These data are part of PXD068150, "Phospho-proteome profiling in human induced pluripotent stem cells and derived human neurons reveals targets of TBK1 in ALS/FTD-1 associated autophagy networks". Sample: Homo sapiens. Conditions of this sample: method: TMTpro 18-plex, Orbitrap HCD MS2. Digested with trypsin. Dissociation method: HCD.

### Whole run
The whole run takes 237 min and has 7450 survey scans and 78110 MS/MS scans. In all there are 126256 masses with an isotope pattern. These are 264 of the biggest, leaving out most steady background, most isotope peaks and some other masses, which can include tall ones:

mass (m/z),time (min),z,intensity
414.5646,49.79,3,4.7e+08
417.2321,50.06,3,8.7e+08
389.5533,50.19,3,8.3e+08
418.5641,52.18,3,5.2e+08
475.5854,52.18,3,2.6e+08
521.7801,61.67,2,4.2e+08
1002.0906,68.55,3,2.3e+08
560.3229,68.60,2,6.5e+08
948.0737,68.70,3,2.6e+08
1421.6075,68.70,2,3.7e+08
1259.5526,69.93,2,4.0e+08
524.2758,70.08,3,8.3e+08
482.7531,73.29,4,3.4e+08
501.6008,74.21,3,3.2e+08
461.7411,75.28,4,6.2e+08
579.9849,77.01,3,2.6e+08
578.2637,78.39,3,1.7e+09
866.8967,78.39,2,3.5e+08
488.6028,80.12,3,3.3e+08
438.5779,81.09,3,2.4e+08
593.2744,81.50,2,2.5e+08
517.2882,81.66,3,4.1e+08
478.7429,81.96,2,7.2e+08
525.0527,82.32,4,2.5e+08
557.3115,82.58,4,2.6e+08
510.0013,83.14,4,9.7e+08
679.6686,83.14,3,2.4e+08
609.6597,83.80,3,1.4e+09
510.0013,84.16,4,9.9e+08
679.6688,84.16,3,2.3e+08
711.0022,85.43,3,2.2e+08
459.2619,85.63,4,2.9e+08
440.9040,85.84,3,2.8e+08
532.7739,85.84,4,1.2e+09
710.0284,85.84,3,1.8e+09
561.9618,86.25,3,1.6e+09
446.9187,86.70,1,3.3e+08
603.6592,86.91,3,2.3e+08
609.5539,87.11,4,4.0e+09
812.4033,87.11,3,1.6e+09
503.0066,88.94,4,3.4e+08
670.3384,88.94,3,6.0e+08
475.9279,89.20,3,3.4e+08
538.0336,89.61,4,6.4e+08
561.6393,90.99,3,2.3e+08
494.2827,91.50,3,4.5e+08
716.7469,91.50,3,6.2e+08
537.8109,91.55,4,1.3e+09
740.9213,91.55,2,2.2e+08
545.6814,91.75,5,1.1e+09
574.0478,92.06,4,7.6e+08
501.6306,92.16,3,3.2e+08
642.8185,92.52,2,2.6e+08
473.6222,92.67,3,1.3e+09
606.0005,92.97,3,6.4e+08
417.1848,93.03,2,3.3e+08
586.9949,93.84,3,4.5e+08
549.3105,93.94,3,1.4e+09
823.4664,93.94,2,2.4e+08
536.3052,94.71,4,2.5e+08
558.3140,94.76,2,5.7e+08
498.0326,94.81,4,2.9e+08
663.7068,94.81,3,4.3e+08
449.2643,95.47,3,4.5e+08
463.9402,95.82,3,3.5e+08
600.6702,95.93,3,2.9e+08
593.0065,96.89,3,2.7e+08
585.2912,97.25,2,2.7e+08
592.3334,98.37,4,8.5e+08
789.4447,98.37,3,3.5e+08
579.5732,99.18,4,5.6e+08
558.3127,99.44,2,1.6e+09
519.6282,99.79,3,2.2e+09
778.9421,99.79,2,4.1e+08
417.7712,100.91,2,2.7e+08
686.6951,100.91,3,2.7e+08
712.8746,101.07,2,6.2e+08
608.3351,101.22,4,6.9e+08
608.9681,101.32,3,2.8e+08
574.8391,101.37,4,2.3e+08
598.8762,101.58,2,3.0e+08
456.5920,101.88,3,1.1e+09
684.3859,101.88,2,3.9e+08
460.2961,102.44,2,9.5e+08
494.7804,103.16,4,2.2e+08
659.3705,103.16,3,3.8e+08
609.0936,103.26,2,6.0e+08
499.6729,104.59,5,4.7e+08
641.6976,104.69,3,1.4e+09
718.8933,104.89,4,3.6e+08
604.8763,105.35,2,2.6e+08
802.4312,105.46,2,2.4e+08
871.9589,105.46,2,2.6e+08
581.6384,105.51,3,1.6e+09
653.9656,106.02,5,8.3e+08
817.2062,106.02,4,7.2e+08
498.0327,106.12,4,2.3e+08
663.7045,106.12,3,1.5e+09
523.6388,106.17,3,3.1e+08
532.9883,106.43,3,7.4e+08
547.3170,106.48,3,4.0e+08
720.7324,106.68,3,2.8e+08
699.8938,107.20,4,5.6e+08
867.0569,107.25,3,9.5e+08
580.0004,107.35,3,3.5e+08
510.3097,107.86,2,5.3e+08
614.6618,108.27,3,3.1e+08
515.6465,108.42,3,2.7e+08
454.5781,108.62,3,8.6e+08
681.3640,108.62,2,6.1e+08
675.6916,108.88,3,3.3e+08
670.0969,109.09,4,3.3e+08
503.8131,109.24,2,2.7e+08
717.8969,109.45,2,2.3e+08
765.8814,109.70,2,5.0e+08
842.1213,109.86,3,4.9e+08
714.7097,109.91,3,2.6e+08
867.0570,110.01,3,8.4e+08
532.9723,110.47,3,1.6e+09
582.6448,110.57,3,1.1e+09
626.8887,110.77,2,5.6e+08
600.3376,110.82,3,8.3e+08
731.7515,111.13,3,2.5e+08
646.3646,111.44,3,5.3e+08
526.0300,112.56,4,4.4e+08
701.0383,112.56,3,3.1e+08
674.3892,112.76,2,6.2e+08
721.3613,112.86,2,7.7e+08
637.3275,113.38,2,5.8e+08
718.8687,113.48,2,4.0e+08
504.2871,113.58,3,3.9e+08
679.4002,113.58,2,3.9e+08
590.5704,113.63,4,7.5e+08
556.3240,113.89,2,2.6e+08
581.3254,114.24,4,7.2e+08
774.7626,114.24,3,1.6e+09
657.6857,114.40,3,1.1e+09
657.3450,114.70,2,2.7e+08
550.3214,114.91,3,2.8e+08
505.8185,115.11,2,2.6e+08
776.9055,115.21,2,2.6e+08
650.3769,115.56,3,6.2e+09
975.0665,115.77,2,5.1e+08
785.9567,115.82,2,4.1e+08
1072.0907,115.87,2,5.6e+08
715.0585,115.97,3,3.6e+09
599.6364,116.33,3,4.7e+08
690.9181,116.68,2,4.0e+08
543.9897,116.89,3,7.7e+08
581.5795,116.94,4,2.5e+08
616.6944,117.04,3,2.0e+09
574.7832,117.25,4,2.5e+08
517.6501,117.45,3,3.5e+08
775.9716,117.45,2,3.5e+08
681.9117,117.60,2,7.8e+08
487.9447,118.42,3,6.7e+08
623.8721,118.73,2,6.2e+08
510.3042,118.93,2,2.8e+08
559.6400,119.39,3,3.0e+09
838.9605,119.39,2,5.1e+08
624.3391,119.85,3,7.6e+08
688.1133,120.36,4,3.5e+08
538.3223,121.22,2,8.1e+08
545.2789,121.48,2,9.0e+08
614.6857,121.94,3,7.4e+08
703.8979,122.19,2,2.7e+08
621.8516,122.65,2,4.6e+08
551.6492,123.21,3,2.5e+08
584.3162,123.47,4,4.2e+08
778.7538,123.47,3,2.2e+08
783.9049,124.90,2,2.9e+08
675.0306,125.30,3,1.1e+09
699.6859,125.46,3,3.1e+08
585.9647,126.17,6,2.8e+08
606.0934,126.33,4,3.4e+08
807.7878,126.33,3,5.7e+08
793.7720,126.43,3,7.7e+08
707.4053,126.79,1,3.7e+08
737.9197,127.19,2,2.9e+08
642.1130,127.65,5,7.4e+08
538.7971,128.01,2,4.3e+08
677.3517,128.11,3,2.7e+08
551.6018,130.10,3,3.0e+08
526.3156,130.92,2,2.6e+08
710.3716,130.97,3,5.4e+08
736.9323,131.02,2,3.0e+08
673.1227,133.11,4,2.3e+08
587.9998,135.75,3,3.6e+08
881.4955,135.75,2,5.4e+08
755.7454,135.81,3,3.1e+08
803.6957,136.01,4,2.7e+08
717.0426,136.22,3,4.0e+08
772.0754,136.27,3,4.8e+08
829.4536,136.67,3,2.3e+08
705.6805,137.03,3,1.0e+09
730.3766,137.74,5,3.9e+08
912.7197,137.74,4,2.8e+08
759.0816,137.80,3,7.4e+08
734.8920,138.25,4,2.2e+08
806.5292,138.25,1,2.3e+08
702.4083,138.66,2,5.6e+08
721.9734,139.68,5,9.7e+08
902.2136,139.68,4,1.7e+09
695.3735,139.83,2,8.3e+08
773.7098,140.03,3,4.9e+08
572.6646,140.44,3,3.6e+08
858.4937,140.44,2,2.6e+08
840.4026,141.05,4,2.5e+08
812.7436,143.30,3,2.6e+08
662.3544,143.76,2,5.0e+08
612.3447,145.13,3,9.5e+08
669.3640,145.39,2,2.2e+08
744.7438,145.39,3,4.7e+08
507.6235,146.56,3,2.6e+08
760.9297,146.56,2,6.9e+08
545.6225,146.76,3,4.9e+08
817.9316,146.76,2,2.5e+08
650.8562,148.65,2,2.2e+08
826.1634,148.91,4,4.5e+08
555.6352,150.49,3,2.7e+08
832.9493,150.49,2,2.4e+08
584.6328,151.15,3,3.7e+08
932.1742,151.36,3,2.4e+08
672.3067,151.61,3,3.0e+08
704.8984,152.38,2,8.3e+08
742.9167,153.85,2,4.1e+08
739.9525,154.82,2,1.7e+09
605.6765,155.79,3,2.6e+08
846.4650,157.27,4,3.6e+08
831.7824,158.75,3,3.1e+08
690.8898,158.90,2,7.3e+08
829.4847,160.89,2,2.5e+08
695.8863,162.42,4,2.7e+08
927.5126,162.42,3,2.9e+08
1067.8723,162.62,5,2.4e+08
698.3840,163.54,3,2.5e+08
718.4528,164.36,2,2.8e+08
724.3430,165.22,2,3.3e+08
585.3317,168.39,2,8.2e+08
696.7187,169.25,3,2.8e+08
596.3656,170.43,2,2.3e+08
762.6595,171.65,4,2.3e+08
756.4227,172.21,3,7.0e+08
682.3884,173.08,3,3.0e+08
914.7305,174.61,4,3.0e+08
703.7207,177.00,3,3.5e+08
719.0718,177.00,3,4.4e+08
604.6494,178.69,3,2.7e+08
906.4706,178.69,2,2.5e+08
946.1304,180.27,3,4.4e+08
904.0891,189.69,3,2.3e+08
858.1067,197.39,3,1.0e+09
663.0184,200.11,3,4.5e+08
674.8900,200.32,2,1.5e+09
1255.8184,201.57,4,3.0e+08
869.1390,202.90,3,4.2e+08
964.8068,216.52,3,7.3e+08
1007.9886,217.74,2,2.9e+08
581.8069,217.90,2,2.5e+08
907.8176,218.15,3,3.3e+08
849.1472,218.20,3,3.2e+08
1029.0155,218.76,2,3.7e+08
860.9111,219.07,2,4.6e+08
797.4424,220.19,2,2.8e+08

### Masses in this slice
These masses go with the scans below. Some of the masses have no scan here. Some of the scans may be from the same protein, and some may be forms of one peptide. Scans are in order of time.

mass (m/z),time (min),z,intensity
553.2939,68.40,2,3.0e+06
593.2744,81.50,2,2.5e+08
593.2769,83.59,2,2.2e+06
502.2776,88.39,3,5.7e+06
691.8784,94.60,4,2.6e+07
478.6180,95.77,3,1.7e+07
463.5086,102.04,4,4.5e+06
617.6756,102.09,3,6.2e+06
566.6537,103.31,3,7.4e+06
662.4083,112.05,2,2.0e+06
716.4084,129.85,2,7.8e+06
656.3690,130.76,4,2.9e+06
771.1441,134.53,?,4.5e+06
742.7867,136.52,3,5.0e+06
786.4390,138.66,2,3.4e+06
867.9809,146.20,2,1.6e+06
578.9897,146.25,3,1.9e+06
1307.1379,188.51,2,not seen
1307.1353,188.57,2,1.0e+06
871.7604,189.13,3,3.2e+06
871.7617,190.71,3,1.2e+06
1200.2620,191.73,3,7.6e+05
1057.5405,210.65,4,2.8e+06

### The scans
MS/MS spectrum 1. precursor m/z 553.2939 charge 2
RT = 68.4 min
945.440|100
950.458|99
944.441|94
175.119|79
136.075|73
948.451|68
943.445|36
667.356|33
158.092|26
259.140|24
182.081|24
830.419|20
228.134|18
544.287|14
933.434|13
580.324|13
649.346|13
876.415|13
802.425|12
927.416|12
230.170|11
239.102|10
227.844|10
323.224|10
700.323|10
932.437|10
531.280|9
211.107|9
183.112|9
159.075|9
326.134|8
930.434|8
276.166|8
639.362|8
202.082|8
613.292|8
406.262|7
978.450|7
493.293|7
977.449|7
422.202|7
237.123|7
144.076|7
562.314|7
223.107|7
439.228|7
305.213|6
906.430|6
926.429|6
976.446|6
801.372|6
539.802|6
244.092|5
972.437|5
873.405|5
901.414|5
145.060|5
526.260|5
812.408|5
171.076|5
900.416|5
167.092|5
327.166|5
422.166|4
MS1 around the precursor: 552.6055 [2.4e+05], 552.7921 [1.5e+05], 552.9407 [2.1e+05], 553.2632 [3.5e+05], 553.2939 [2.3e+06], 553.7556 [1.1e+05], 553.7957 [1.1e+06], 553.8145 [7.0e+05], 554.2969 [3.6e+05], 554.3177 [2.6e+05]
Likeliest peptide: [+304.2071]-TSSSYTR
Confidence: 99%
Other possibilities: none close
Source protein: Protein phosphatase 1 regulatory subunit 12A (PPP1R12A, O14974)
Annotation: {"y1": 175.119, "imm. Y": 136.075, "b4": 667.356, "y1-NH3": 158.092, "y2-NH3": 259.140, "b5": 830.419, "precursor-H2O²⁺": 544.287, "b3": 580.324, "b4-H2O": 649.346, "a5": 802.425, "y6": 700.323, "y2": 276.166, "a4": 639.362, "y5": 613.292, "b1": 406.262, "b2": 493.293, "y3-NH3": 422.202, "b3-H2O": 562.314, "y3": 439.228, "tag ion": 305.213, "y4": 526.260, "b5-H2O": 812.408}

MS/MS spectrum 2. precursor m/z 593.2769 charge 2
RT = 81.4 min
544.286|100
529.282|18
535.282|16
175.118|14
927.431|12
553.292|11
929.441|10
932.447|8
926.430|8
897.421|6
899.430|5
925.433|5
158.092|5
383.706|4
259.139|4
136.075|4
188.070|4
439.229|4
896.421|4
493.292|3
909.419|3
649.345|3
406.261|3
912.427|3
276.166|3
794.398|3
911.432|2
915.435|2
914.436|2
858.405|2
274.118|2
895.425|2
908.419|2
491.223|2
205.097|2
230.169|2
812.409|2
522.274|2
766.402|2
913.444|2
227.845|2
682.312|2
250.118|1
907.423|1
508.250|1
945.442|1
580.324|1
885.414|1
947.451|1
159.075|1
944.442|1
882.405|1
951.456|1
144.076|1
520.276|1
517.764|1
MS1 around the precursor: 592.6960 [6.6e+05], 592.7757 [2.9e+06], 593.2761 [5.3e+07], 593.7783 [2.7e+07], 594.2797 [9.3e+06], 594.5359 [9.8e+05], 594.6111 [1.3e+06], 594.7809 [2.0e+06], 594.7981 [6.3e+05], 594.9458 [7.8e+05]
Compared with scan 1, the neutral mass is about 79.97 Da heavier. Recurring here: scan 1's b1, b2, b3, y1, y2 and y3.
Likeliest peptide: [+304.2071]-TSSS[+79.9663]YTR
Confidence: 90%
Other possibilities: none close
Source protein: Protein phosphatase 1 regulatory subunit 12A (PPP1R12A, O14974)
Annotation: {"precursor-H3PO4²⁺": 544.286, "y1": 175.118, "y1-NH3": 158.092, "y2-NH3": 259.139, "imm. Y": 136.075, "y3": 439.229, "b2": 493.292, "b4-H3PO4": 649.345, "b1": 406.261, "y2": 276.166, "b5-H3PO4": 812.409, "y6-H3PO4": 682.312, "y4-H3PO4": 508.250, "b3": 580.324}

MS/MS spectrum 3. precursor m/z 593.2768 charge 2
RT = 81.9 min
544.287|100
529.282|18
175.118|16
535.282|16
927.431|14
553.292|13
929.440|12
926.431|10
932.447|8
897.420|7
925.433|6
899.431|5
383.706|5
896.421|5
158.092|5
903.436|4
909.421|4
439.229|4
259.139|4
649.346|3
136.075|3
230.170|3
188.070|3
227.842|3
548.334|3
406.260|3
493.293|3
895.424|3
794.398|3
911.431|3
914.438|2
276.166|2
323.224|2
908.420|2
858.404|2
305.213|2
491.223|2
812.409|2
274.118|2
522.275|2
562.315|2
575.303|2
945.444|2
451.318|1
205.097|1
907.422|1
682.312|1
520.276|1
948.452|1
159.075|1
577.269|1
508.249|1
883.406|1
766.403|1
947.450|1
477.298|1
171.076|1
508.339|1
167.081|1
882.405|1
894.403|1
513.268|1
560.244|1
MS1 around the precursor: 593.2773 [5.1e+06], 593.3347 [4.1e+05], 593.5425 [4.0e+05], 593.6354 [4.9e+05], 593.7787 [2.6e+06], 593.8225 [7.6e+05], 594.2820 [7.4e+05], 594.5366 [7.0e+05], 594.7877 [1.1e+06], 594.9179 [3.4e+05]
The same precursor as scan 2. The peaks in common include that scan's b1, b2, y1, y2 and y3.
Likeliest peptide: [+304.2071]-TSSS[+79.9663]YTR
Confidence: 65%
Other possibilities: [+304.2071]-TSS[+79.9663]SYTR (confidence 30%)
Source protein: Protein phosphatase 1 regulatory subunit 12A (PPP1R12A, O14974)
Annotation under the best match: {"precursor-H3PO4²⁺": 544.287, "y1": 175.118, "y1-NH3": 158.092, "y3": 439.229, "y2-NH3": 259.139, "b4-H3PO4": 649.346, "imm. Y": 136.075, "b1": 406.260, "b2": 493.293, "y2": 276.166, "tag ion": 305.213, "b5-H3PO4": 812.409, "b3-H2O": 562.315, "y6-H3PO4": 682.312, "y4-H3PO4": 508.249}

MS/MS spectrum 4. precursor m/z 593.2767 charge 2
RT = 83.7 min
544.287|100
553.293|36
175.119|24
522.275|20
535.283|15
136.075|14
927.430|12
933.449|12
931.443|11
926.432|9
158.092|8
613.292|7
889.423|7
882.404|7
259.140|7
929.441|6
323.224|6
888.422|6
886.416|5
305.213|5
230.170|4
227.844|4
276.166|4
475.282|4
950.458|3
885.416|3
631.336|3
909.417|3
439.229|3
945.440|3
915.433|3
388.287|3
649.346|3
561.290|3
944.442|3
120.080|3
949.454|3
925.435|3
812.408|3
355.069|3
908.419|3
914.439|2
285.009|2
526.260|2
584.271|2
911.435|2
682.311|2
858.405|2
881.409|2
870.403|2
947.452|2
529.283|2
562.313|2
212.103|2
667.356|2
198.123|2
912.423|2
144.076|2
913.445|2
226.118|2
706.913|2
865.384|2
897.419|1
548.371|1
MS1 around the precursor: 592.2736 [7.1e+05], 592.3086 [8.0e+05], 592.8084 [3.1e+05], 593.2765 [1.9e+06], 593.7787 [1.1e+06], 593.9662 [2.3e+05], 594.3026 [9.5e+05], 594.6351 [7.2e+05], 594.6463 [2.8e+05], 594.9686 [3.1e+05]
The same precursor as scan 2, but 2 min later. A modification may sit on another residue here, which would move the fragments between the two sites. Recurring here: scan 2's y1, y2 and y3.
Likeliest peptide: [+304.2071]-TS[+79.9663]SSYTR
Confidence: 75%
Other possibilities: [+304.2071]-T[+79.9663]SSSYTR (confidence 20%)
Source protein: Protein phosphatase 1 regulatory subunit 12A (PPP1R12A, O14974)
Annotation under the best match: {"precursor-H3PO4²⁺": 544.287, "y1": 175.119, "imm. Y": 136.075, "y1-NH3": 158.092, "y5": 613.292, "y2-NH3": 259.140, "tag ion": 305.213, "y2": 276.166, "b2-H3PO4": 475.282, "y3": 439.229, "b4-H3PO4": 649.346, "b5-H3PO4": 812.408, "y4": 526.260, "precursor-H2O²⁺": 584.271, "y6-H3PO4": 682.311, "b3-H3PO4": 562.313}

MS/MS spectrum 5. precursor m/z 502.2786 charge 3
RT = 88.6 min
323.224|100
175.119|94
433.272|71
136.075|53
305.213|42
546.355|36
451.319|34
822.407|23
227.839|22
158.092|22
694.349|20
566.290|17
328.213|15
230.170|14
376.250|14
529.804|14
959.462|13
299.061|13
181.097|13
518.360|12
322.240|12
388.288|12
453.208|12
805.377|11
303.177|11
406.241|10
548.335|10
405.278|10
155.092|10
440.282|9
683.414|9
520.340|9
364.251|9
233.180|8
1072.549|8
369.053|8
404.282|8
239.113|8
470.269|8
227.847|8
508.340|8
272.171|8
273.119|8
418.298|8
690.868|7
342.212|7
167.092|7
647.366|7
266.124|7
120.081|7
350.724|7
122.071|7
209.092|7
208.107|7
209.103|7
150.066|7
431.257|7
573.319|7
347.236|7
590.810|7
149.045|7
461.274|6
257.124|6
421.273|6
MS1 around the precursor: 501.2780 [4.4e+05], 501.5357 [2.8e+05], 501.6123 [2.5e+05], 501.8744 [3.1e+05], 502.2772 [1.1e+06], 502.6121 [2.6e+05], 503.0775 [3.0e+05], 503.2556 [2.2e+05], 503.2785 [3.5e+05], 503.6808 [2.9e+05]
Likeliest peptide: [+304.2071]-QIHQQLYDR
Confidence: 99%
Other possibilities: none close
Source protein: Tubulin-specific chaperone D (TBCD, Q9BTW9)
Annotation: {"y1": 175.119, "b1": 433.272, "imm. Y": 136.075, "tag ion": 305.213, "b2": 546.355, "y6": 822.407, "y1-NH3": 158.092, "y5": 694.349, "y4": 566.290, "y7": 959.462, "a2": 518.360, "y3": 453.208, "y6-NH3": 805.377, "b4²⁺": 406.241, "a1": 405.278, "b3": 683.414, "y8": 1072.549, "b5²⁺": 470.269, "y2-NH3": 273.119, "b3²⁺": 342.212, "int HQ": 266.124, "int QQ": 257.124}

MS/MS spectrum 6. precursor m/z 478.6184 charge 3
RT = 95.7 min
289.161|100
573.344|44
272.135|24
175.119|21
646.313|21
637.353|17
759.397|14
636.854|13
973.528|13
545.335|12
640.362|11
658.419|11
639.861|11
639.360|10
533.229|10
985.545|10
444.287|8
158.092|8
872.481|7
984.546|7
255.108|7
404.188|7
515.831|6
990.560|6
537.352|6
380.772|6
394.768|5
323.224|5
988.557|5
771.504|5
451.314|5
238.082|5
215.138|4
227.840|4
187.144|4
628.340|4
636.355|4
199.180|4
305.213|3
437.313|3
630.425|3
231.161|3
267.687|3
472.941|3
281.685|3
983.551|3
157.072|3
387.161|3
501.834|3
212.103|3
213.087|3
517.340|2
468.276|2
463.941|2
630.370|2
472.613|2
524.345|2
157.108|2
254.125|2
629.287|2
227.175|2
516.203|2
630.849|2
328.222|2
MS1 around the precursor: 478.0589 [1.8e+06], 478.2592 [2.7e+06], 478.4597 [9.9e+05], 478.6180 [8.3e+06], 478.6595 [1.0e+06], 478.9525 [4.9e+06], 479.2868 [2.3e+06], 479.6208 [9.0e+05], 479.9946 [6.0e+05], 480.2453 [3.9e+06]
Likeliest peptide: [+304.2071]-RTIIIEDNR
Confidence: 99%
Other possibilities: none close
Source protein: Mitochondrial import inner membrane translocase subunit Tim21 (TIMM21, Q9BVV7)
Annotation: {"y2": 289.161, "b7²⁺": 573.344, "y2-NH3": 272.135, "y1": 175.119, "y5": 646.313, "y6": 759.397, "y8": 973.528, "b2-NH3": 545.335, "b3-NH3": 658.419, "y4": 533.229, "y1-NH3": 158.092, "y7": 872.481, "y3": 404.188, "b6²⁺": 515.831, "b4²⁺": 394.768, "b4-NH3": 771.504, "b5²⁺": 451.314, "int TI": 215.138, "int TI-CO": 187.144, "int II-CO": 199.180, "tag ion": 305.213, "b1²⁺": 231.161, "precursor-NH3³⁺": 472.941, "b2²⁺": 281.685, "y3-NH3": 387.161, "b8²⁺": 630.370, "precursor-H2O³⁺": 472.613, "y1-H2O": 157.108, "y5-NH3": 629.287, "int II": 227.175, "y4-NH3": 516.203, "int TII": 328.222}

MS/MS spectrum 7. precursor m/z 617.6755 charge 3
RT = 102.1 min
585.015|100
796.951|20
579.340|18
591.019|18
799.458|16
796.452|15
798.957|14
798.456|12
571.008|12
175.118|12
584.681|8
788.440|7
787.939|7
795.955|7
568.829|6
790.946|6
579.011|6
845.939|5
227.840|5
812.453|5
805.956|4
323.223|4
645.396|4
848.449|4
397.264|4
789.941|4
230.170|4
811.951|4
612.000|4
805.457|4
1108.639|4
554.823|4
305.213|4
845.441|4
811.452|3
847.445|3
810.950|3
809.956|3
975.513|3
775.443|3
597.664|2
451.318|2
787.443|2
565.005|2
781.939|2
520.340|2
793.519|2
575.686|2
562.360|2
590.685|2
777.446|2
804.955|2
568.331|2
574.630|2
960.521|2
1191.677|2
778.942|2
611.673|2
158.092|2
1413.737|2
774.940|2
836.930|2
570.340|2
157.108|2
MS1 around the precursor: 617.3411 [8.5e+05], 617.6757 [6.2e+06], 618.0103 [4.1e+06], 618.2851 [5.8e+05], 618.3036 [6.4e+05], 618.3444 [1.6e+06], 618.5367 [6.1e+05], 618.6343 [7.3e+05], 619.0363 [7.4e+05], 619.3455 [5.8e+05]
Likeliest peptide: [+304.2071]-TRT[+79.9663]WESVK[+304.2071]R
Confidence: 98%
Other possibilities: none close
Source protein: ADP-sugar pyrophosphatase (NUDT5, Q9UKK9)
Annotation: {"precursor-H3PO4³⁺": 585.015, "y1": 175.118, "b3-H3PO4": 645.396, "y4²⁺": 397.264, "precursor-NH3³⁺": 612.000, "y6": 1108.639, "y6²⁺": 554.823, "tag ion": 305.213, "y4": 793.519, "b2": 562.360, "b5-H3PO4": 960.521, "y7-H3PO4": 1191.677, "precursor-H2O³⁺": 611.673, "y1-NH3": 158.092, "y1-H2O": 157.108}

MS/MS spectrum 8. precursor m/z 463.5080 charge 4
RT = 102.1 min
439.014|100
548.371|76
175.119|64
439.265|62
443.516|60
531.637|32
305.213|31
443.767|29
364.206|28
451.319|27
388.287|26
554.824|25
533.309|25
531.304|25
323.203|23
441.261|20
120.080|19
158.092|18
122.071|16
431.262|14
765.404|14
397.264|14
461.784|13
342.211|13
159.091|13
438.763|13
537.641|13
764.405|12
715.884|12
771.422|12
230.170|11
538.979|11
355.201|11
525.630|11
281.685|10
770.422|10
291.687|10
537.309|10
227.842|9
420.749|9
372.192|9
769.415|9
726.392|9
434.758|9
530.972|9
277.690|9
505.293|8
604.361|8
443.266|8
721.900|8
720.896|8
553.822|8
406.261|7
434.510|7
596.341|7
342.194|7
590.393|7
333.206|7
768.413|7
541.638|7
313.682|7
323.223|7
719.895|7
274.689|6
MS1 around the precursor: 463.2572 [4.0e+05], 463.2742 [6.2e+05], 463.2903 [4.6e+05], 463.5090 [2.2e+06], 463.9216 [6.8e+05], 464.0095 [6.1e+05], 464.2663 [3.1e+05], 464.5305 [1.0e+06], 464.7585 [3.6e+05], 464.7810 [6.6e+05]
The same neutral mass as scan 7, in a different charge state and at about the same time. Recurring here: scan 7's y1, y4²⁺ and y6²⁺.
Likeliest peptide: [+304.2071]-TRT[+79.9663]WESVK[+304.2071]R
Confidence: 98%
Other possibilities: none close
Source protein: ADP-sugar pyrophosphatase (NUDT5, Q9UKK9)
Annotation: {"precursor-H3PO4⁴⁺": 439.014, "y1": 175.119, "precursor-H3PO4⁴⁺+i": 439.265, "tag ion": 305.213, "y6²⁺": 554.824, "b3-H3PO4²⁺": 323.203, "y1-NH3": 158.092, "y4²⁺": 397.264, "y5²⁺": 461.784, "imm. W": 159.091, "b2²⁺": 281.685, "b3²⁺": 372.192, "b1": 406.261, "y7-H3PO4²⁺": 596.341, "y2-NH3": 590.393}

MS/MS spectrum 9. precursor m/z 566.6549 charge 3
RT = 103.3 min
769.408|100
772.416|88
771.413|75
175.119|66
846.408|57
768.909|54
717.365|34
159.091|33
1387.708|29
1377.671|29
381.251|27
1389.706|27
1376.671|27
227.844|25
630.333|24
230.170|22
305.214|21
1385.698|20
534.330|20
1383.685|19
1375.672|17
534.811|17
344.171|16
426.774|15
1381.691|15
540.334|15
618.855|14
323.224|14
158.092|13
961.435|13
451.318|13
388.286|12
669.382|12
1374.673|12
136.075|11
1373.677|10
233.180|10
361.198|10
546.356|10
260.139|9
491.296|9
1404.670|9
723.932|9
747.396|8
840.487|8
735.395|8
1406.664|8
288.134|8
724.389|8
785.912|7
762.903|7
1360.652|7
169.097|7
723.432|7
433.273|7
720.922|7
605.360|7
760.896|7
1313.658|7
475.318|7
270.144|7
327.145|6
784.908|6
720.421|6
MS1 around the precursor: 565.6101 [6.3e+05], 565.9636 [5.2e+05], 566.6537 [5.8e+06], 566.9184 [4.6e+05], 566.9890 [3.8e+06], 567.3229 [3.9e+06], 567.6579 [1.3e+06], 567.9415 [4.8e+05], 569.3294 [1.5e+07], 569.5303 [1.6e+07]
Likeliest peptide: [+304.2071]-K[+304.2071]DESPATWR
Confidence: 99%
Other possibilities: none close
Source protein: Protein phosphatase 1 regulatory subunit 12A (PPP1R12A, O14974)
Annotation: {"y1": 175.119, "y7": 846.408, "y6": 717.365, "imm. W": 159.091, "y5": 630.333, "tag ion": 305.214, "b4²⁺": 534.811, "y2-NH3": 344.171, "b2²⁺": 426.774, "b6²⁺": 618.855, "y1-NH3": 158.092, "y8": 961.435, "b7²⁺": 669.382, "y2": 361.198, "b3²⁺": 491.296, "int PAT": 270.144}

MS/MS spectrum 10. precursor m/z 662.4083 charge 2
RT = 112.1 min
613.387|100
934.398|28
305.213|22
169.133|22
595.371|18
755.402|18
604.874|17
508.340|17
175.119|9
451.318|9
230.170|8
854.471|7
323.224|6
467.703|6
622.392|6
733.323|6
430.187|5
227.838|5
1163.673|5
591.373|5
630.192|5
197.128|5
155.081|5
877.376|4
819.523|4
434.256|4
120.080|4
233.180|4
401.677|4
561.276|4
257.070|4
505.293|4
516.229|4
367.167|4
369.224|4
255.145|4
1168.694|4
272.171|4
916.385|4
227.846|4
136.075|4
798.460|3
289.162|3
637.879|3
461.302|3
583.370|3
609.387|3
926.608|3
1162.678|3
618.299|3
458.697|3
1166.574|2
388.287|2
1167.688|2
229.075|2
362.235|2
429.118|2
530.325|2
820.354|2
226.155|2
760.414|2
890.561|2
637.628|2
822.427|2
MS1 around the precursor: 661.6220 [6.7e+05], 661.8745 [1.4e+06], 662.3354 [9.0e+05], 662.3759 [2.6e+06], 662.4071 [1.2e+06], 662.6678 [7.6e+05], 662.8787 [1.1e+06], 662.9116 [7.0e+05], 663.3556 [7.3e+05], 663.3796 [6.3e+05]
Likeliest peptide: [+304.2071]-EAPLTGK[+304.2071]
Confidence: 90%
Other possibilities: none close
Source protein: Protein KRI1 homolog (KRI1, Q8N9T8)
Annotation: {"tag ion": 305.213, "y2": 508.340, "y1": 451.318, "y3-H2O": 591.373, "y5": 819.523, "b1": 434.256, "b2": 505.293, "b5-H2O": 798.460, "y3": 609.387, "y6": 890.561}

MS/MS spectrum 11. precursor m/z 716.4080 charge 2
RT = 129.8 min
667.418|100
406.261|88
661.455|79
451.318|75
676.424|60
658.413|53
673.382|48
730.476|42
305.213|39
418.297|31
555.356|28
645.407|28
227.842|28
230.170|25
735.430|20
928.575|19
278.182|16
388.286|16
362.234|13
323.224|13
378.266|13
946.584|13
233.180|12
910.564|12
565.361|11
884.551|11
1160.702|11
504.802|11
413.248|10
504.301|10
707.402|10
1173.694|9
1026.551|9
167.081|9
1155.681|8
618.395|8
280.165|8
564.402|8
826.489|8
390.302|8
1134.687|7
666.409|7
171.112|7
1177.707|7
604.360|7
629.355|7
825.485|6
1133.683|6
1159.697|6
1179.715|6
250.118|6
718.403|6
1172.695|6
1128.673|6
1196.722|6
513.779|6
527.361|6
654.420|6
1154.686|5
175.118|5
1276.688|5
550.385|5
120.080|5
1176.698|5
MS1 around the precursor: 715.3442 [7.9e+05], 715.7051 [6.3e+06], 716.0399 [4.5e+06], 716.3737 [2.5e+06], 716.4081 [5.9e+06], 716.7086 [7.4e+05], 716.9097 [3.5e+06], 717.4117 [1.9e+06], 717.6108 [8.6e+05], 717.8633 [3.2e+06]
Likeliest peptide: [+304.2071]-TPTS[+79.9663]PLK[+304.2071]
Confidence: 45%
Other possibilities: none of these (confidence 55%)
Source protein: Protein phosphatase 1 regulatory subunit 12A (PPP1R12A, O14974) (or a close relative), if the peptide is right
Annotation: {"precursor-H3PO4²⁺": 667.418, "b1": 406.261, "y3": 661.455, "y1": 451.318, "b4-H3PO4": 673.382, "y4-H3PO4": 730.476, "tag ion": 305.213, "y6-H3PO4": 928.575, "a1": 378.266, "precursor-H2O²⁺": 707.402, "y6": 1026.551, "y2": 564.402, "b3": 604.360, "y6²⁺": 513.779}

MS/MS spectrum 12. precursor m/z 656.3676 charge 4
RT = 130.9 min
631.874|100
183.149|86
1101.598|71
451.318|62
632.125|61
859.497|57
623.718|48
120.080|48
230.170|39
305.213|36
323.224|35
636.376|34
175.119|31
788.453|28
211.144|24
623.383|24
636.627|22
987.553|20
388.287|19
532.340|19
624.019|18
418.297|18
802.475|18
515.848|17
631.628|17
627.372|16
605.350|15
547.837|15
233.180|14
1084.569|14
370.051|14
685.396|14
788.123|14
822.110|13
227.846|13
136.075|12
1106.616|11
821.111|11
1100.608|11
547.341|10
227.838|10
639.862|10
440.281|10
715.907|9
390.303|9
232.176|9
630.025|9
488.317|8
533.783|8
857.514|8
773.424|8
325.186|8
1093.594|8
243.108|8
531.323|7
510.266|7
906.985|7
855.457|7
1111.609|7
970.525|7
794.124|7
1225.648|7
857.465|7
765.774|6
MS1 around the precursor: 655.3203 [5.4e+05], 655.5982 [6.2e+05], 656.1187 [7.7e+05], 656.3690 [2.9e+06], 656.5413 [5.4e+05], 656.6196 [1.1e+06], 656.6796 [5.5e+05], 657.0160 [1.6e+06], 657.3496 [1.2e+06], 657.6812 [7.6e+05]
Likeliest peptide: [+304.2071]-LEK[+304.2071]DDS[+79.9663]TDFK[+304.2071]K[+304.2071]
Confidence: 90%
Other possibilities: [+304.2071]-LEK[+304.2071]DDST[+79.9663]DFK[+304.2071]K[+304.2071] (confidence 5%)
Source protein: Protein phosphatase 1 regulatory subunit 12A (PPP1R12A, O14974)
Annotation under the best match: {"precursor-H3PO4⁴⁺": 631.874, "y1": 451.318, "precursor-H3PO4⁴⁺+i": 632.125, "imm. F": 120.080, "tag ion": 305.213, "b1": 418.297, "y3²⁺": 515.848, "b5²⁺": 605.350, "b4²⁺": 547.837, "b2": 547.341, "b6-H3PO4²⁺": 639.862, "y7-H3PO4²⁺": 715.907, "a1": 390.303, "y8-H3PO4²⁺": 773.424, "y7³⁺": 510.266}

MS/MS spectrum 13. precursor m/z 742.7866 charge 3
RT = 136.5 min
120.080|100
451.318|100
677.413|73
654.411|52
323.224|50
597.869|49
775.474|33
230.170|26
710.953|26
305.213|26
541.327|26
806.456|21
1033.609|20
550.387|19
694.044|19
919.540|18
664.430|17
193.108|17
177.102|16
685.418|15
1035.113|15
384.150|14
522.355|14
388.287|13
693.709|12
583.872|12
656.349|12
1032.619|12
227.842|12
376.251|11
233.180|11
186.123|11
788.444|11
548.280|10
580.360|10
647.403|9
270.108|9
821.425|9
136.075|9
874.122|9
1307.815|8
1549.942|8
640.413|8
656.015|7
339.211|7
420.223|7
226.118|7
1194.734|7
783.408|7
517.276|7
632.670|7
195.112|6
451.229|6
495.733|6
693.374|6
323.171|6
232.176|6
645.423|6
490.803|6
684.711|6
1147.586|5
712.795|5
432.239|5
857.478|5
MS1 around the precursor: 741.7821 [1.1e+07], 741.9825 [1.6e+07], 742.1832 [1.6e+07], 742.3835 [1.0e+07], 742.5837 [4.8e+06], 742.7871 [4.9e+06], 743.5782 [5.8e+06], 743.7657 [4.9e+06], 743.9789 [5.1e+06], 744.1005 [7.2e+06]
Likeliest peptide: [+304.2071]-NK[+304.2071]ETLIIEPEK[+304.2071]
Confidence: 99%
Other possibilities: none close
Source protein: Protein phosphatase 1 regulatory subunit 12A (PPP1R12A, O14974)
Annotation: {"y1": 451.318, "y3": 677.413, "b6²⁺": 654.411, "b5²⁺": 597.869, "b8²⁺": 775.474, "b7²⁺": 710.953, "tag ion": 305.213, "b4²⁺": 541.327, "y4": 806.456, "y5": 919.540, "y6": 1032.619, "y4-H2O": 788.444, "y2": 580.360, "b6": 1307.815, "b8": 1549.942, "y3²⁺": 339.211, "b5": 1194.734, "b3²⁺": 490.803}

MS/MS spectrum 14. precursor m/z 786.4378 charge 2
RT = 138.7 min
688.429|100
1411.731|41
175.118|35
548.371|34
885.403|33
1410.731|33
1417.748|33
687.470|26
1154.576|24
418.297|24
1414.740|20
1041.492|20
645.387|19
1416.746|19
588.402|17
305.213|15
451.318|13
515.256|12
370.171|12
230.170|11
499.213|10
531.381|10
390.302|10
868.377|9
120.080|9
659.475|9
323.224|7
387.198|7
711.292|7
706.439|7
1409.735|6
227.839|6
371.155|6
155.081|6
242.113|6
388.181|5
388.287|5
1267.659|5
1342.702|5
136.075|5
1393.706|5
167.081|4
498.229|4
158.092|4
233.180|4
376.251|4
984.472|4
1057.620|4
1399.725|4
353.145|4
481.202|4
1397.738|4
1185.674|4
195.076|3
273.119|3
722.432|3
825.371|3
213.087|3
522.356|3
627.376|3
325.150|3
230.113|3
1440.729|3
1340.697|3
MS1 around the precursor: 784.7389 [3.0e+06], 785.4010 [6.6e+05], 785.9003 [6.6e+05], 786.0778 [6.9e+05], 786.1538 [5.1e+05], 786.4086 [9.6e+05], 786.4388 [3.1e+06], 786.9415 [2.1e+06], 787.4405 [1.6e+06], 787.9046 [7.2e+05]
Likeliest peptide: [+304.2071]-LLGVPGSEQPDR
Confidence: 99%
Other possibilities: none close
Source protein: Arf-GAP with Rho-GAP domain, ANK repeat and PH domain-containing protein 1 (ARAP1, Q96P48)
Annotation: {"y1": 175.118, "y8": 885.403, "b4": 687.470, "y11": 1154.576, "b1": 418.297, "y10": 1041.492, "b3": 588.402, "tag ion": 305.213, "y4": 515.256, "y3-NH3": 370.171, "int PGSEQ": 499.213, "b2": 531.381, "a1": 390.302, "y8-NH3": 868.377, "a4": 659.475, "y3": 387.198, "int PGSE": 371.155, "int PGS": 242.113, "y4-NH3": 498.229, "y1-NH3": 158.092, "y9": 984.472, "b8": 1057.620, "b9": 1185.674, "y2-NH3": 273.119}

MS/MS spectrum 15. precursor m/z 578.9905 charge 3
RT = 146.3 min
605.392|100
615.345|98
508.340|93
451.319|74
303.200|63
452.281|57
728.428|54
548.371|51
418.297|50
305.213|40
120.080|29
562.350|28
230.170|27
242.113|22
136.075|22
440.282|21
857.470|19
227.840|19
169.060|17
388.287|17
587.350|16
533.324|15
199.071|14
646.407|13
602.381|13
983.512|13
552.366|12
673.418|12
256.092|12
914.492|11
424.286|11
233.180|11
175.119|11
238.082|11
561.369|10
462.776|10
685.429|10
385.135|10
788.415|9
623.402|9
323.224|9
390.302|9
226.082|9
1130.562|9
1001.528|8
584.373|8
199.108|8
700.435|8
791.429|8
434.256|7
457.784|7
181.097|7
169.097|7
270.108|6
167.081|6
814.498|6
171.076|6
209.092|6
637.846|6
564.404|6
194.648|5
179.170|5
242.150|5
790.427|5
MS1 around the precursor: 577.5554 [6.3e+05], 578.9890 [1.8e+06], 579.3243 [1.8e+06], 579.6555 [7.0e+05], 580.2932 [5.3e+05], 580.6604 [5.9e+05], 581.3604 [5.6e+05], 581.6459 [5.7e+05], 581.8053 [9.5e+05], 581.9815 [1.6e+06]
Likeliest peptide: [+304.2071]-FYIEGSEPGK[+304.2071]
Confidence: 99%
Other possibilities: none close
Source protein: Mitochondrial import inner membrane translocase subunit Tim21 (TIMM21, Q9BVV7)
Annotation: {"y3": 605.392, "b2": 615.345, "y2": 508.340, "y1": 451.319, "y3²⁺": 303.200, "b1": 452.281, "b3": 728.428, "tag ion": 305.213, "imm. F": 120.080, "imm. Y": 136.075, "b4": 857.470, "a2": 587.350, "b6-H2O": 983.512, "b5": 914.492, "a1": 424.286, "b7": 1130.562, "b6": 1001.528, "a3": 700.435}

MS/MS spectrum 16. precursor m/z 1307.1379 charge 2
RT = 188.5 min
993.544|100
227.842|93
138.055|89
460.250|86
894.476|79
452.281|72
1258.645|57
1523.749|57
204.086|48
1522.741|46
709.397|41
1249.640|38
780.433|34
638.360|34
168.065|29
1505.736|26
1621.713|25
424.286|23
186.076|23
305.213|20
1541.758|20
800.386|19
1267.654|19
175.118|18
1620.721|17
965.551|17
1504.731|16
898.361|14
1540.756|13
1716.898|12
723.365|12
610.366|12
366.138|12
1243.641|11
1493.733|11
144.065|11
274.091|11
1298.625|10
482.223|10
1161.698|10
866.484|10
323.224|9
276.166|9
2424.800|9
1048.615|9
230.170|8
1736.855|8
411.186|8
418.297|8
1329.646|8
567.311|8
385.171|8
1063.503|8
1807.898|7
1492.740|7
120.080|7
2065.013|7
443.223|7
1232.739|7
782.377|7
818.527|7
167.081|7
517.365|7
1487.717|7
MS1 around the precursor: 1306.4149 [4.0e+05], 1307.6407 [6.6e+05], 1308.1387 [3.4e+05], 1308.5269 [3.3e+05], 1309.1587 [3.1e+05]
Likeliest peptide: [+304.2071]-FWAANVPPSEALQPSSS[+79.9663]PSTR
Confidence: 80%
Other possibilities: [+304.2071]-FWAANVPPSEALQPSS[+79.9663]SPSTR (confidence 10%); [+304.2071]-FWAANVPPSEALQPS[+79.9663]SSPSTR (confidence 5%)
Source protein: Arf-GAP with Rho-GAP domain, ANK repeat and PH domain-containing protein 1 (ARAP1, Q96P48)
Annotation under the best match: {"b6": 993.544, "y4": 460.250, "b5": 894.476, "b1": 452.281, "y15-H3PO4+i": 1523.749, "y15-H3PO4": 1522.741, "b3": 709.397, "b4": 780.433, "b2": 638.360, "y15+i": 1621.713, "a1": 424.286, "tag ion": 305.213, "y8-H3PO4": 800.386, "y1": 175.118, "y15": 1620.721, "a6": 965.551, "y8": 898.361, "a2": 610.366, "precursor-NH3²⁺": 1298.625, "int PPSEA": 482.223, "a5": 866.484, "y2": 276.166, "int PPSE": 411.186, "int PSEA": 385.171, "imm. F": 120.080, "y4-NH3": 443.223}

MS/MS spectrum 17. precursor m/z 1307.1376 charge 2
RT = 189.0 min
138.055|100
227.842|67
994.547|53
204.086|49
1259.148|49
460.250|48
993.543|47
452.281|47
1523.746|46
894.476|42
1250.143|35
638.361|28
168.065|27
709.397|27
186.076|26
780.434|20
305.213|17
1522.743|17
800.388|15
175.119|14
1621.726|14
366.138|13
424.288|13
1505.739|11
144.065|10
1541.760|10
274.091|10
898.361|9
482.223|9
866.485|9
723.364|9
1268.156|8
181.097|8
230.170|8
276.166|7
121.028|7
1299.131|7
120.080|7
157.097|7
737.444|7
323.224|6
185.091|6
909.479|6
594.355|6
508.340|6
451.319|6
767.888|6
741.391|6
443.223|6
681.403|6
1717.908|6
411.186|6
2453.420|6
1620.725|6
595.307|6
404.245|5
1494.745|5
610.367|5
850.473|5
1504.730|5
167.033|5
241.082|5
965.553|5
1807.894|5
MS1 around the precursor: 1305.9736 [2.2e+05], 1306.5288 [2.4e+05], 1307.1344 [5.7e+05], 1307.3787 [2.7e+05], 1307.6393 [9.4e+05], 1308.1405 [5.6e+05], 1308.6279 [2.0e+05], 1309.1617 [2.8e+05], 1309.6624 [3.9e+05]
Likeliest peptide: [+304.2071]-FWAANVPPSEALQPSSS[+79.9663]PSTR
Confidence: 80%
Other possibilities: [+304.2071]-FWAANVPPSEALQPSS[+79.9663]SPSTR (confidence 10%); [+304.2071]-FWAANVPPSEALQPS[+79.9663]SSPSTR (confidence 5%)
Source protein: Arf-GAP with Rho-GAP domain, ANK repeat and PH domain-containing protein 1 (ARAP1, Q96P48)
Annotation under the best match: {"b6+i": 994.547, "y4": 460.250, "b6": 993.543, "b1": 452.281, "b5": 894.476, "b2": 638.361, "b3": 709.397, "b4": 780.434, "tag ion": 305.213, "y15-H3PO4": 1522.743, "y8-H3PO4": 800.388, "y1": 175.119, "a1": 424.288, "y8": 898.361, "int PPSEA": 482.223, "a5": 866.485, "y2": 276.166, "imm. F": 120.080, "y4-NH3": 443.223, "a3": 681.403, "int PPSE": 411.186, "y15": 1620.725, "int PPSEAL": 595.307, "a2": 610.367, "a6": 965.553}

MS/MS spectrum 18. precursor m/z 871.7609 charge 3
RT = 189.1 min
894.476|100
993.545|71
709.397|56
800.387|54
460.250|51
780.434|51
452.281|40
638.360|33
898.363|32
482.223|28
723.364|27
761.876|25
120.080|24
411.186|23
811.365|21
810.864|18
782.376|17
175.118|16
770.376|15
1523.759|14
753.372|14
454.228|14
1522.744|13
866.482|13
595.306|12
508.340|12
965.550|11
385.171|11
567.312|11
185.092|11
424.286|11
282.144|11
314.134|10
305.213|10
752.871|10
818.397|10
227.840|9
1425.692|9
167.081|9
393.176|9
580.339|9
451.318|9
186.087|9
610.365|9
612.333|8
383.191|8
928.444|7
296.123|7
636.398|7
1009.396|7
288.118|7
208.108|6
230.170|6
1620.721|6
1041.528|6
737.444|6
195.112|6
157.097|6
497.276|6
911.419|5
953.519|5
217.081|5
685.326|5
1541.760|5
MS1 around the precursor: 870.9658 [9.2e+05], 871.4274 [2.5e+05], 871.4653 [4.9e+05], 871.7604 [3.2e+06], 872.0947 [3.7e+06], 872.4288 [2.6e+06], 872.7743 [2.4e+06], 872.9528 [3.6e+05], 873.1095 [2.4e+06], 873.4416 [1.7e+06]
Likeliest peptide: [+304.2071]-FWAANVPPSEALQPSSS[+79.9663]PSTR
Confidence: 80%
Other possibilities: [+304.2071]-FWAANVPPSEALQPSS[+79.9663]SPSTR (confidence 10%); [+304.2071]-FWAANVPPSEALQPS[+79.9663]SSPSTR (confidence 5%)
Source protein: Arf-GAP with Rho-GAP domain, ANK repeat and PH domain-containing protein 1 (ARAP1, Q96P48)
Annotation under the best match: {"b5": 894.476, "b6": 993.545, "b3": 709.397, "y8-H3PO4": 800.387, "y4": 460.250, "b4": 780.434, "b1": 452.281, "b2": 638.360, "y8": 898.363, "int PPSEA": 482.223, "y15-H3PO4²⁺": 761.876, "imm. F": 120.080, "int PPSE": 411.186, "y15²⁺+i": 811.365, "y15²⁺": 810.864, "y1": 175.118, "y15-H3PO4+i": 1523.759, "y15-H3PO4": 1522.744, "a5": 866.482, "int PPSEAL": 595.306, "a6": 965.550, "int PSEA": 385.171, "int PS": 185.092, "a1": 424.286, "int PPS": 282.144, "int PSE": 314.134, "tag ion": 305.213, "y14-H3PO4": 1425.692, "int PS-H2O": 167.081, "int AN": 186.087, "a2": 610.365, "y9-H3PO4": 928.444, "int PSE-H2O": 296.123, "y9-NH3": 1009.396, "int SEA": 288.118, "y15": 1620.721, "y10-H3PO4": 1041.528, "int PP": 195.112, "int PS-CO": 157.097, "int SE": 217.081}

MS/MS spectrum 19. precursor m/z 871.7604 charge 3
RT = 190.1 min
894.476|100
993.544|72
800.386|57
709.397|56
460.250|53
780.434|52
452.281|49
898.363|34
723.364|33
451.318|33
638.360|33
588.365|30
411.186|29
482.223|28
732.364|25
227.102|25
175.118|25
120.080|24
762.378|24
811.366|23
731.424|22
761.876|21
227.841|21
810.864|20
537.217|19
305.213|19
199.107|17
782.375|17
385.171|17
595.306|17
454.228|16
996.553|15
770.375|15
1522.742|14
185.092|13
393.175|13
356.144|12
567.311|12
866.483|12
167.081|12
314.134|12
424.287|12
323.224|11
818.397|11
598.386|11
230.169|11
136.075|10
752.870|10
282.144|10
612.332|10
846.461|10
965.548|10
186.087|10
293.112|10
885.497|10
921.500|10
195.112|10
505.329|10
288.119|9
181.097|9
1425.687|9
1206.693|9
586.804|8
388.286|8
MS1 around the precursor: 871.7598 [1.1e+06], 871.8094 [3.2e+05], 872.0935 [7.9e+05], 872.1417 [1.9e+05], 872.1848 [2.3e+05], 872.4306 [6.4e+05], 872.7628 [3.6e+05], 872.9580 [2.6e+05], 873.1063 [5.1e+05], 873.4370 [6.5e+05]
Likeliest peptide: [+304.2071]-FWAANVPPSEALQPSSS[+79.9663]PSTR
Confidence: 80%
Other possibilities: [+304.2071]-FWAANVPPSEALQPSS[+79.9663]SPSTR (confidence 10%); [+304.2071]-FWAANVPPSEALQPS[+79.9663]SSPSTR (confidence 5%)
Source protein: Arf-GAP with Rho-GAP domain, ANK repeat and PH domain-containing protein 1 (ARAP1, Q96P48)
Annotation under the best match: {"b5": 894.476, "b6": 993.544, "y8-H3PO4": 800.386, "b3": 709.397, "y4": 460.250, "b4": 780.434, "b1": 452.281, "y8": 898.363, "b2": 638.360, "int PPSE": 411.186, "int PPSEA": 482.223, "y1": 175.118, "imm. F": 120.080, "y15-H3PO4²⁺+i": 762.378, "y15²⁺+i": 811.366, "y15-H3PO4²⁺": 761.876, "y15²⁺": 810.864, "tag ion": 305.213, "int PSEA": 385.171, "int PPSEAL": 595.306, "y15-H3PO4": 1522.742, "int PS": 185.092, "a5": 866.483, "int PS-H2O": 167.081, "int PSE": 314.134, "a1": 424.287, "int PPS": 282.144, "a6": 965.548, "int AN": 186.087, "int PP": 195.112, "int SEA": 288.119, "y14-H3PO4": 1425.687}

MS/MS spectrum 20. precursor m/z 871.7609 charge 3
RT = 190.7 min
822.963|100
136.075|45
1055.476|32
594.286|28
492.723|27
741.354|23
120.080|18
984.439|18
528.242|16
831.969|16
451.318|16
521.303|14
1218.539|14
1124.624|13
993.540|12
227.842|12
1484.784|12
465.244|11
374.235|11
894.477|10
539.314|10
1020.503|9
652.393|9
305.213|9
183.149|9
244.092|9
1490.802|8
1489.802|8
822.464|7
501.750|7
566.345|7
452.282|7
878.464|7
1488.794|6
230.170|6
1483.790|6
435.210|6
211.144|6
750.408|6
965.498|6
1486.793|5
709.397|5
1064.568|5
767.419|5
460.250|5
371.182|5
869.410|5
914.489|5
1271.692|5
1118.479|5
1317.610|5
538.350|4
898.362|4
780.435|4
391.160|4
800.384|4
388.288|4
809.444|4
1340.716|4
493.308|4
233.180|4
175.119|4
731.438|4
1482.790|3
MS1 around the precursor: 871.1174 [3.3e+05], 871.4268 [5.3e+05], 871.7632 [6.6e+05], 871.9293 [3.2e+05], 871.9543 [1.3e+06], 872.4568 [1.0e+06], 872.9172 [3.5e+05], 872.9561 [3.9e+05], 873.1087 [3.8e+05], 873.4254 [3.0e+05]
Likeliest peptide: [+304.2071]-FWAANVPPSEALQPSSS[+79.9663]PSTR
Confidence: 60%
Other possibilities: [+304.2071]-FWAANVPPSEALQPSS[+79.9663]SPSTR (confidence 15%); [+304.2071]-FWAANVPPSEALQPS[+79.9663]SSPSTR (confidence 15%)
Source protein: Arf-GAP with Rho-GAP domain, ANK repeat and PH domain-containing protein 1 (ARAP1, Q96P48)
Annotation under the best match: {"imm. F": 120.080, "b6": 993.540, "b5": 894.477, "tag ion": 305.213, "b1": 452.282, "b3": 709.397, "y4": 460.250, "y8": 898.362, "b4": 780.435, "y8-H3PO4": 800.384, "y1": 175.119}

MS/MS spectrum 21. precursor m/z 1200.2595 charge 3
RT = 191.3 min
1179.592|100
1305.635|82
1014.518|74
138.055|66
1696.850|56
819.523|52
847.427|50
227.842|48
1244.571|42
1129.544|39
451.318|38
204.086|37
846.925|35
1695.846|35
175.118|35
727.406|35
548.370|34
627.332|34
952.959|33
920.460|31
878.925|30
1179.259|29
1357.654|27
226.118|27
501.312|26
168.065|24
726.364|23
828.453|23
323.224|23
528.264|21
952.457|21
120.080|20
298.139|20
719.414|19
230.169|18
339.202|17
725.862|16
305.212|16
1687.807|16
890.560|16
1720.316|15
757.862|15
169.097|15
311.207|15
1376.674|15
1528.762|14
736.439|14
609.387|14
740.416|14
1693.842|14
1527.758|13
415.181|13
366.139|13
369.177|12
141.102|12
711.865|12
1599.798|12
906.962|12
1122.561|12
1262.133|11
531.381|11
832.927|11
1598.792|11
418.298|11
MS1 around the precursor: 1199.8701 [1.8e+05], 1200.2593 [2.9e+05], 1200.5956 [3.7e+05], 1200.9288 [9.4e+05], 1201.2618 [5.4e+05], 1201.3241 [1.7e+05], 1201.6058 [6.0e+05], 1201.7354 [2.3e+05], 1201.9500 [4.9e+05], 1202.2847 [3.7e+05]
Likeliest peptide: [+304.2071]-QFRPPM[+15.9949]GGYC[+57.0215]IEFPAGLIDDGETPEAAALR
Confidence: 90%
Other possibilities: none close
Source protein: ADP-sugar pyrophosphatase (NUDT5, Q9UKK9)
Annotation: {"y10": 1014.518, "y17+i": 1696.850, "y12": 1244.571, "y11": 1129.544, "y17": 1695.846, "y1": 175.118, "y7": 727.406, "b13²⁺+i": 952.959, "b12²⁺": 878.925, "y13": 1357.654, "int PAG": 226.118, "y5": 501.312, "y8": 828.453, "b13²⁺": 952.457, "imm. F": 120.080, "int PEA": 298.139, "b3-NH3": 719.414, "int PAGL": 339.202, "tag ion": 305.212, "b10²⁺": 757.862, "y15+i": 1528.762, "b3": 736.439, "y15": 1527.758, "int PEAA": 369.177, "y16+i": 1599.798, "y16": 1598.792}

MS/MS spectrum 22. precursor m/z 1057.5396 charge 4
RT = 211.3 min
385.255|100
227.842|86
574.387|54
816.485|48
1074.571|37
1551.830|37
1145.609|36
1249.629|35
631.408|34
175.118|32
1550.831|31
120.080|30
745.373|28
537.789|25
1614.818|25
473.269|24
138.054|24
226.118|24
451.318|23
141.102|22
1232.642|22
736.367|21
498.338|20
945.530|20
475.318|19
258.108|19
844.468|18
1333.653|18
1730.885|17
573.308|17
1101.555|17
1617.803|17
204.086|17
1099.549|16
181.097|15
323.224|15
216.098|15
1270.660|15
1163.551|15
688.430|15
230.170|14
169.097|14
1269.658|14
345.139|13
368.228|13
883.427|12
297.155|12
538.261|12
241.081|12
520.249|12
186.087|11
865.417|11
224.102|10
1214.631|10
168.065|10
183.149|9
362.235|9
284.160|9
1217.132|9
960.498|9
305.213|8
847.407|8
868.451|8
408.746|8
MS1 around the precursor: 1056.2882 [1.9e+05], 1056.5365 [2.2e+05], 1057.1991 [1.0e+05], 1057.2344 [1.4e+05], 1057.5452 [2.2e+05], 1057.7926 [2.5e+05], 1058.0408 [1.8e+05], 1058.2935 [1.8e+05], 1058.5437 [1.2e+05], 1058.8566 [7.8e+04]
Likeliest peptide: [+304.2071]-GLVGGQEEASQEAGLPAGAGPSPTFPALGIGM[+15.9949]DSC[+57.0215]VIPLR
Confidence: 90%
Other possibilities: none close
Source protein: Selenide, water dikinase 2 (SEPHS2, Q99611)
Annotation: {"y3": 385.255, "b3": 574.387, "b6": 816.485, "b8": 1074.571, "y15-CH4SO+i": 1551.830, "b9": 1145.609, "b4": 631.408, "y1": 175.118, "y15-CH4SO": 1550.831, "imm. F": 120.080, "y15": 1614.818, "int PAG": 226.118, "int PA-CO": 141.102, "b10": 1232.642, "y4": 498.338, "b7": 945.530, "b2": 475.318, "int QE": 258.108, "y7": 844.468, "y12": 1333.653, "b15": 1730.885, "b14": 1617.803, "y10-CH4SO": 1099.549, "int SQ": 216.098, "y12-CH4SO+i": 1270.660, "y10": 1163.551, "b5": 688.430, "int PA": 169.097, "y12-CH4SO": 1269.658, "int SQE": 345.139, "y3-NH3": 368.228, "int PAGA": 297.155, "int GQ": 186.087, "b10-H2O": 1214.631, "b1": 362.235, "tag ion": 305.213}

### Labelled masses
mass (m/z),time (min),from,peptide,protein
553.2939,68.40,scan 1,[+304.2071]-TSSSYTR,PPP1R12A
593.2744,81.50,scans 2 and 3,[+304.2071]-TSSS[+79.9663]YTR,PPP1R12A
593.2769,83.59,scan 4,[+304.2071]-TS[+79.9663]SSYTR (site uncertain),PPP1R12A
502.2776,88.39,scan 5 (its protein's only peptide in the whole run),[+304.2071]-QIHQQLYDR,TBCD (rests on one peptide)
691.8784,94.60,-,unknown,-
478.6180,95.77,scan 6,[+304.2071]-RTIIIEDNR,TIMM21
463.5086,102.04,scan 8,[+304.2071]-TRT[+79.9663]WESVK[+304.2071]R,NUDT5
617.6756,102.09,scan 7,[+304.2071]-TRT[+79.9663]WESVK[+304.2071]R,NUDT5
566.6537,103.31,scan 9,[+304.2071]-K[+304.2071]DESPATWR,PPP1R12A
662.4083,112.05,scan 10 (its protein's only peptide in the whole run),[+304.2071]-EAPLTGK[+304.2071],KRI1 (rests on one peptide)
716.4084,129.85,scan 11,[+304.2071]-TPTS[+79.9663]PLK[+304.2071] (only a guess),"PPP1R12A (or a close relative), if the peptide is right"
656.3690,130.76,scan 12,[+304.2071]-LEK[+304.2071]DDS[+79.9663]TDFK[+304.2071]K[+304.2071] (site uncertain),PPP1R12A
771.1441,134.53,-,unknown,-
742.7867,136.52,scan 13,[+304.2071]-NK[+304.2071]ETLIIEPEK[+304.2071],PPP1R12A
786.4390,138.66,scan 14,[+304.2071]-LLGVPGSEQPDR,ARAP1
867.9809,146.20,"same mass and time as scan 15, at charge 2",[+304.2071]-FYIEGSEPGK[+304.2071],TIMM21
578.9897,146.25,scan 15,[+304.2071]-FYIEGSEPGK[+304.2071],TIMM21
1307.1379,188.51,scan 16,[+304.2071]-FWAANVPPSEALQPSSS[+79.9663]PSTR (site uncertain),ARAP1
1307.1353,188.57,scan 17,[+304.2071]-FWAANVPPSEALQPSSS[+79.9663]PSTR (site uncertain),ARAP1
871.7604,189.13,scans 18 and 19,[+304.2071]-FWAANVPPSEALQPSSS[+79.9663]PSTR (site uncertain),ARAP1
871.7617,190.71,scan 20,[+304.2071]-FWAANVPPSEALQPSSS[+79.9663]PSTR (site uncertain),ARAP1
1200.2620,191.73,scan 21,[+304.2071]-QFRPPM[+15.9949]GGYC[+57.0215]IEFPAGLIDDGETPEAAALR,NUDT5
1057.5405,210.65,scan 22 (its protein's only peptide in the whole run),[+304.2071]-GLVGGQEEASQEAGLPAGAGPSPTFPALGIGM[+15.9949]DSC[+57.0215]VIPLR,SEPHS2 (rests on one peptide)

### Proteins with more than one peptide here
- Scans 1, 2, 3, 4, 9, 12 and 13: 4 peptides of Protein phosphatase 1 regulatory subunit 12A (PPP1R12A, O14974). These scans cover residues 319-329, 429-437, 524-530 and 924-934 of its 1030 residues. Scan 11 may belong here too.
- Scans 6 and 15: 2 peptides of Mitochondrial import inner membrane translocase subunit Tim21 (TIMM21, Q9BVV7). These scans cover residues 195-204 and 236-244 of its 248 residues.
- Scans 7, 8 and 21: 2 peptides of ADP-sugar pyrophosphatase (NUDT5, Q9UKK9). These scans cover residues 43-51 and 82-111 of its 219 residues.
- Scans 14, 16, 17, 18, 19 and 20: 2 peptides of Arf-GAP with Rho-GAP domain, ANK repeat and PH domain-containing protein 1 (ARAP1, Q96P48). These scans cover residues 432-443 and 616-636 of its 1450 residues.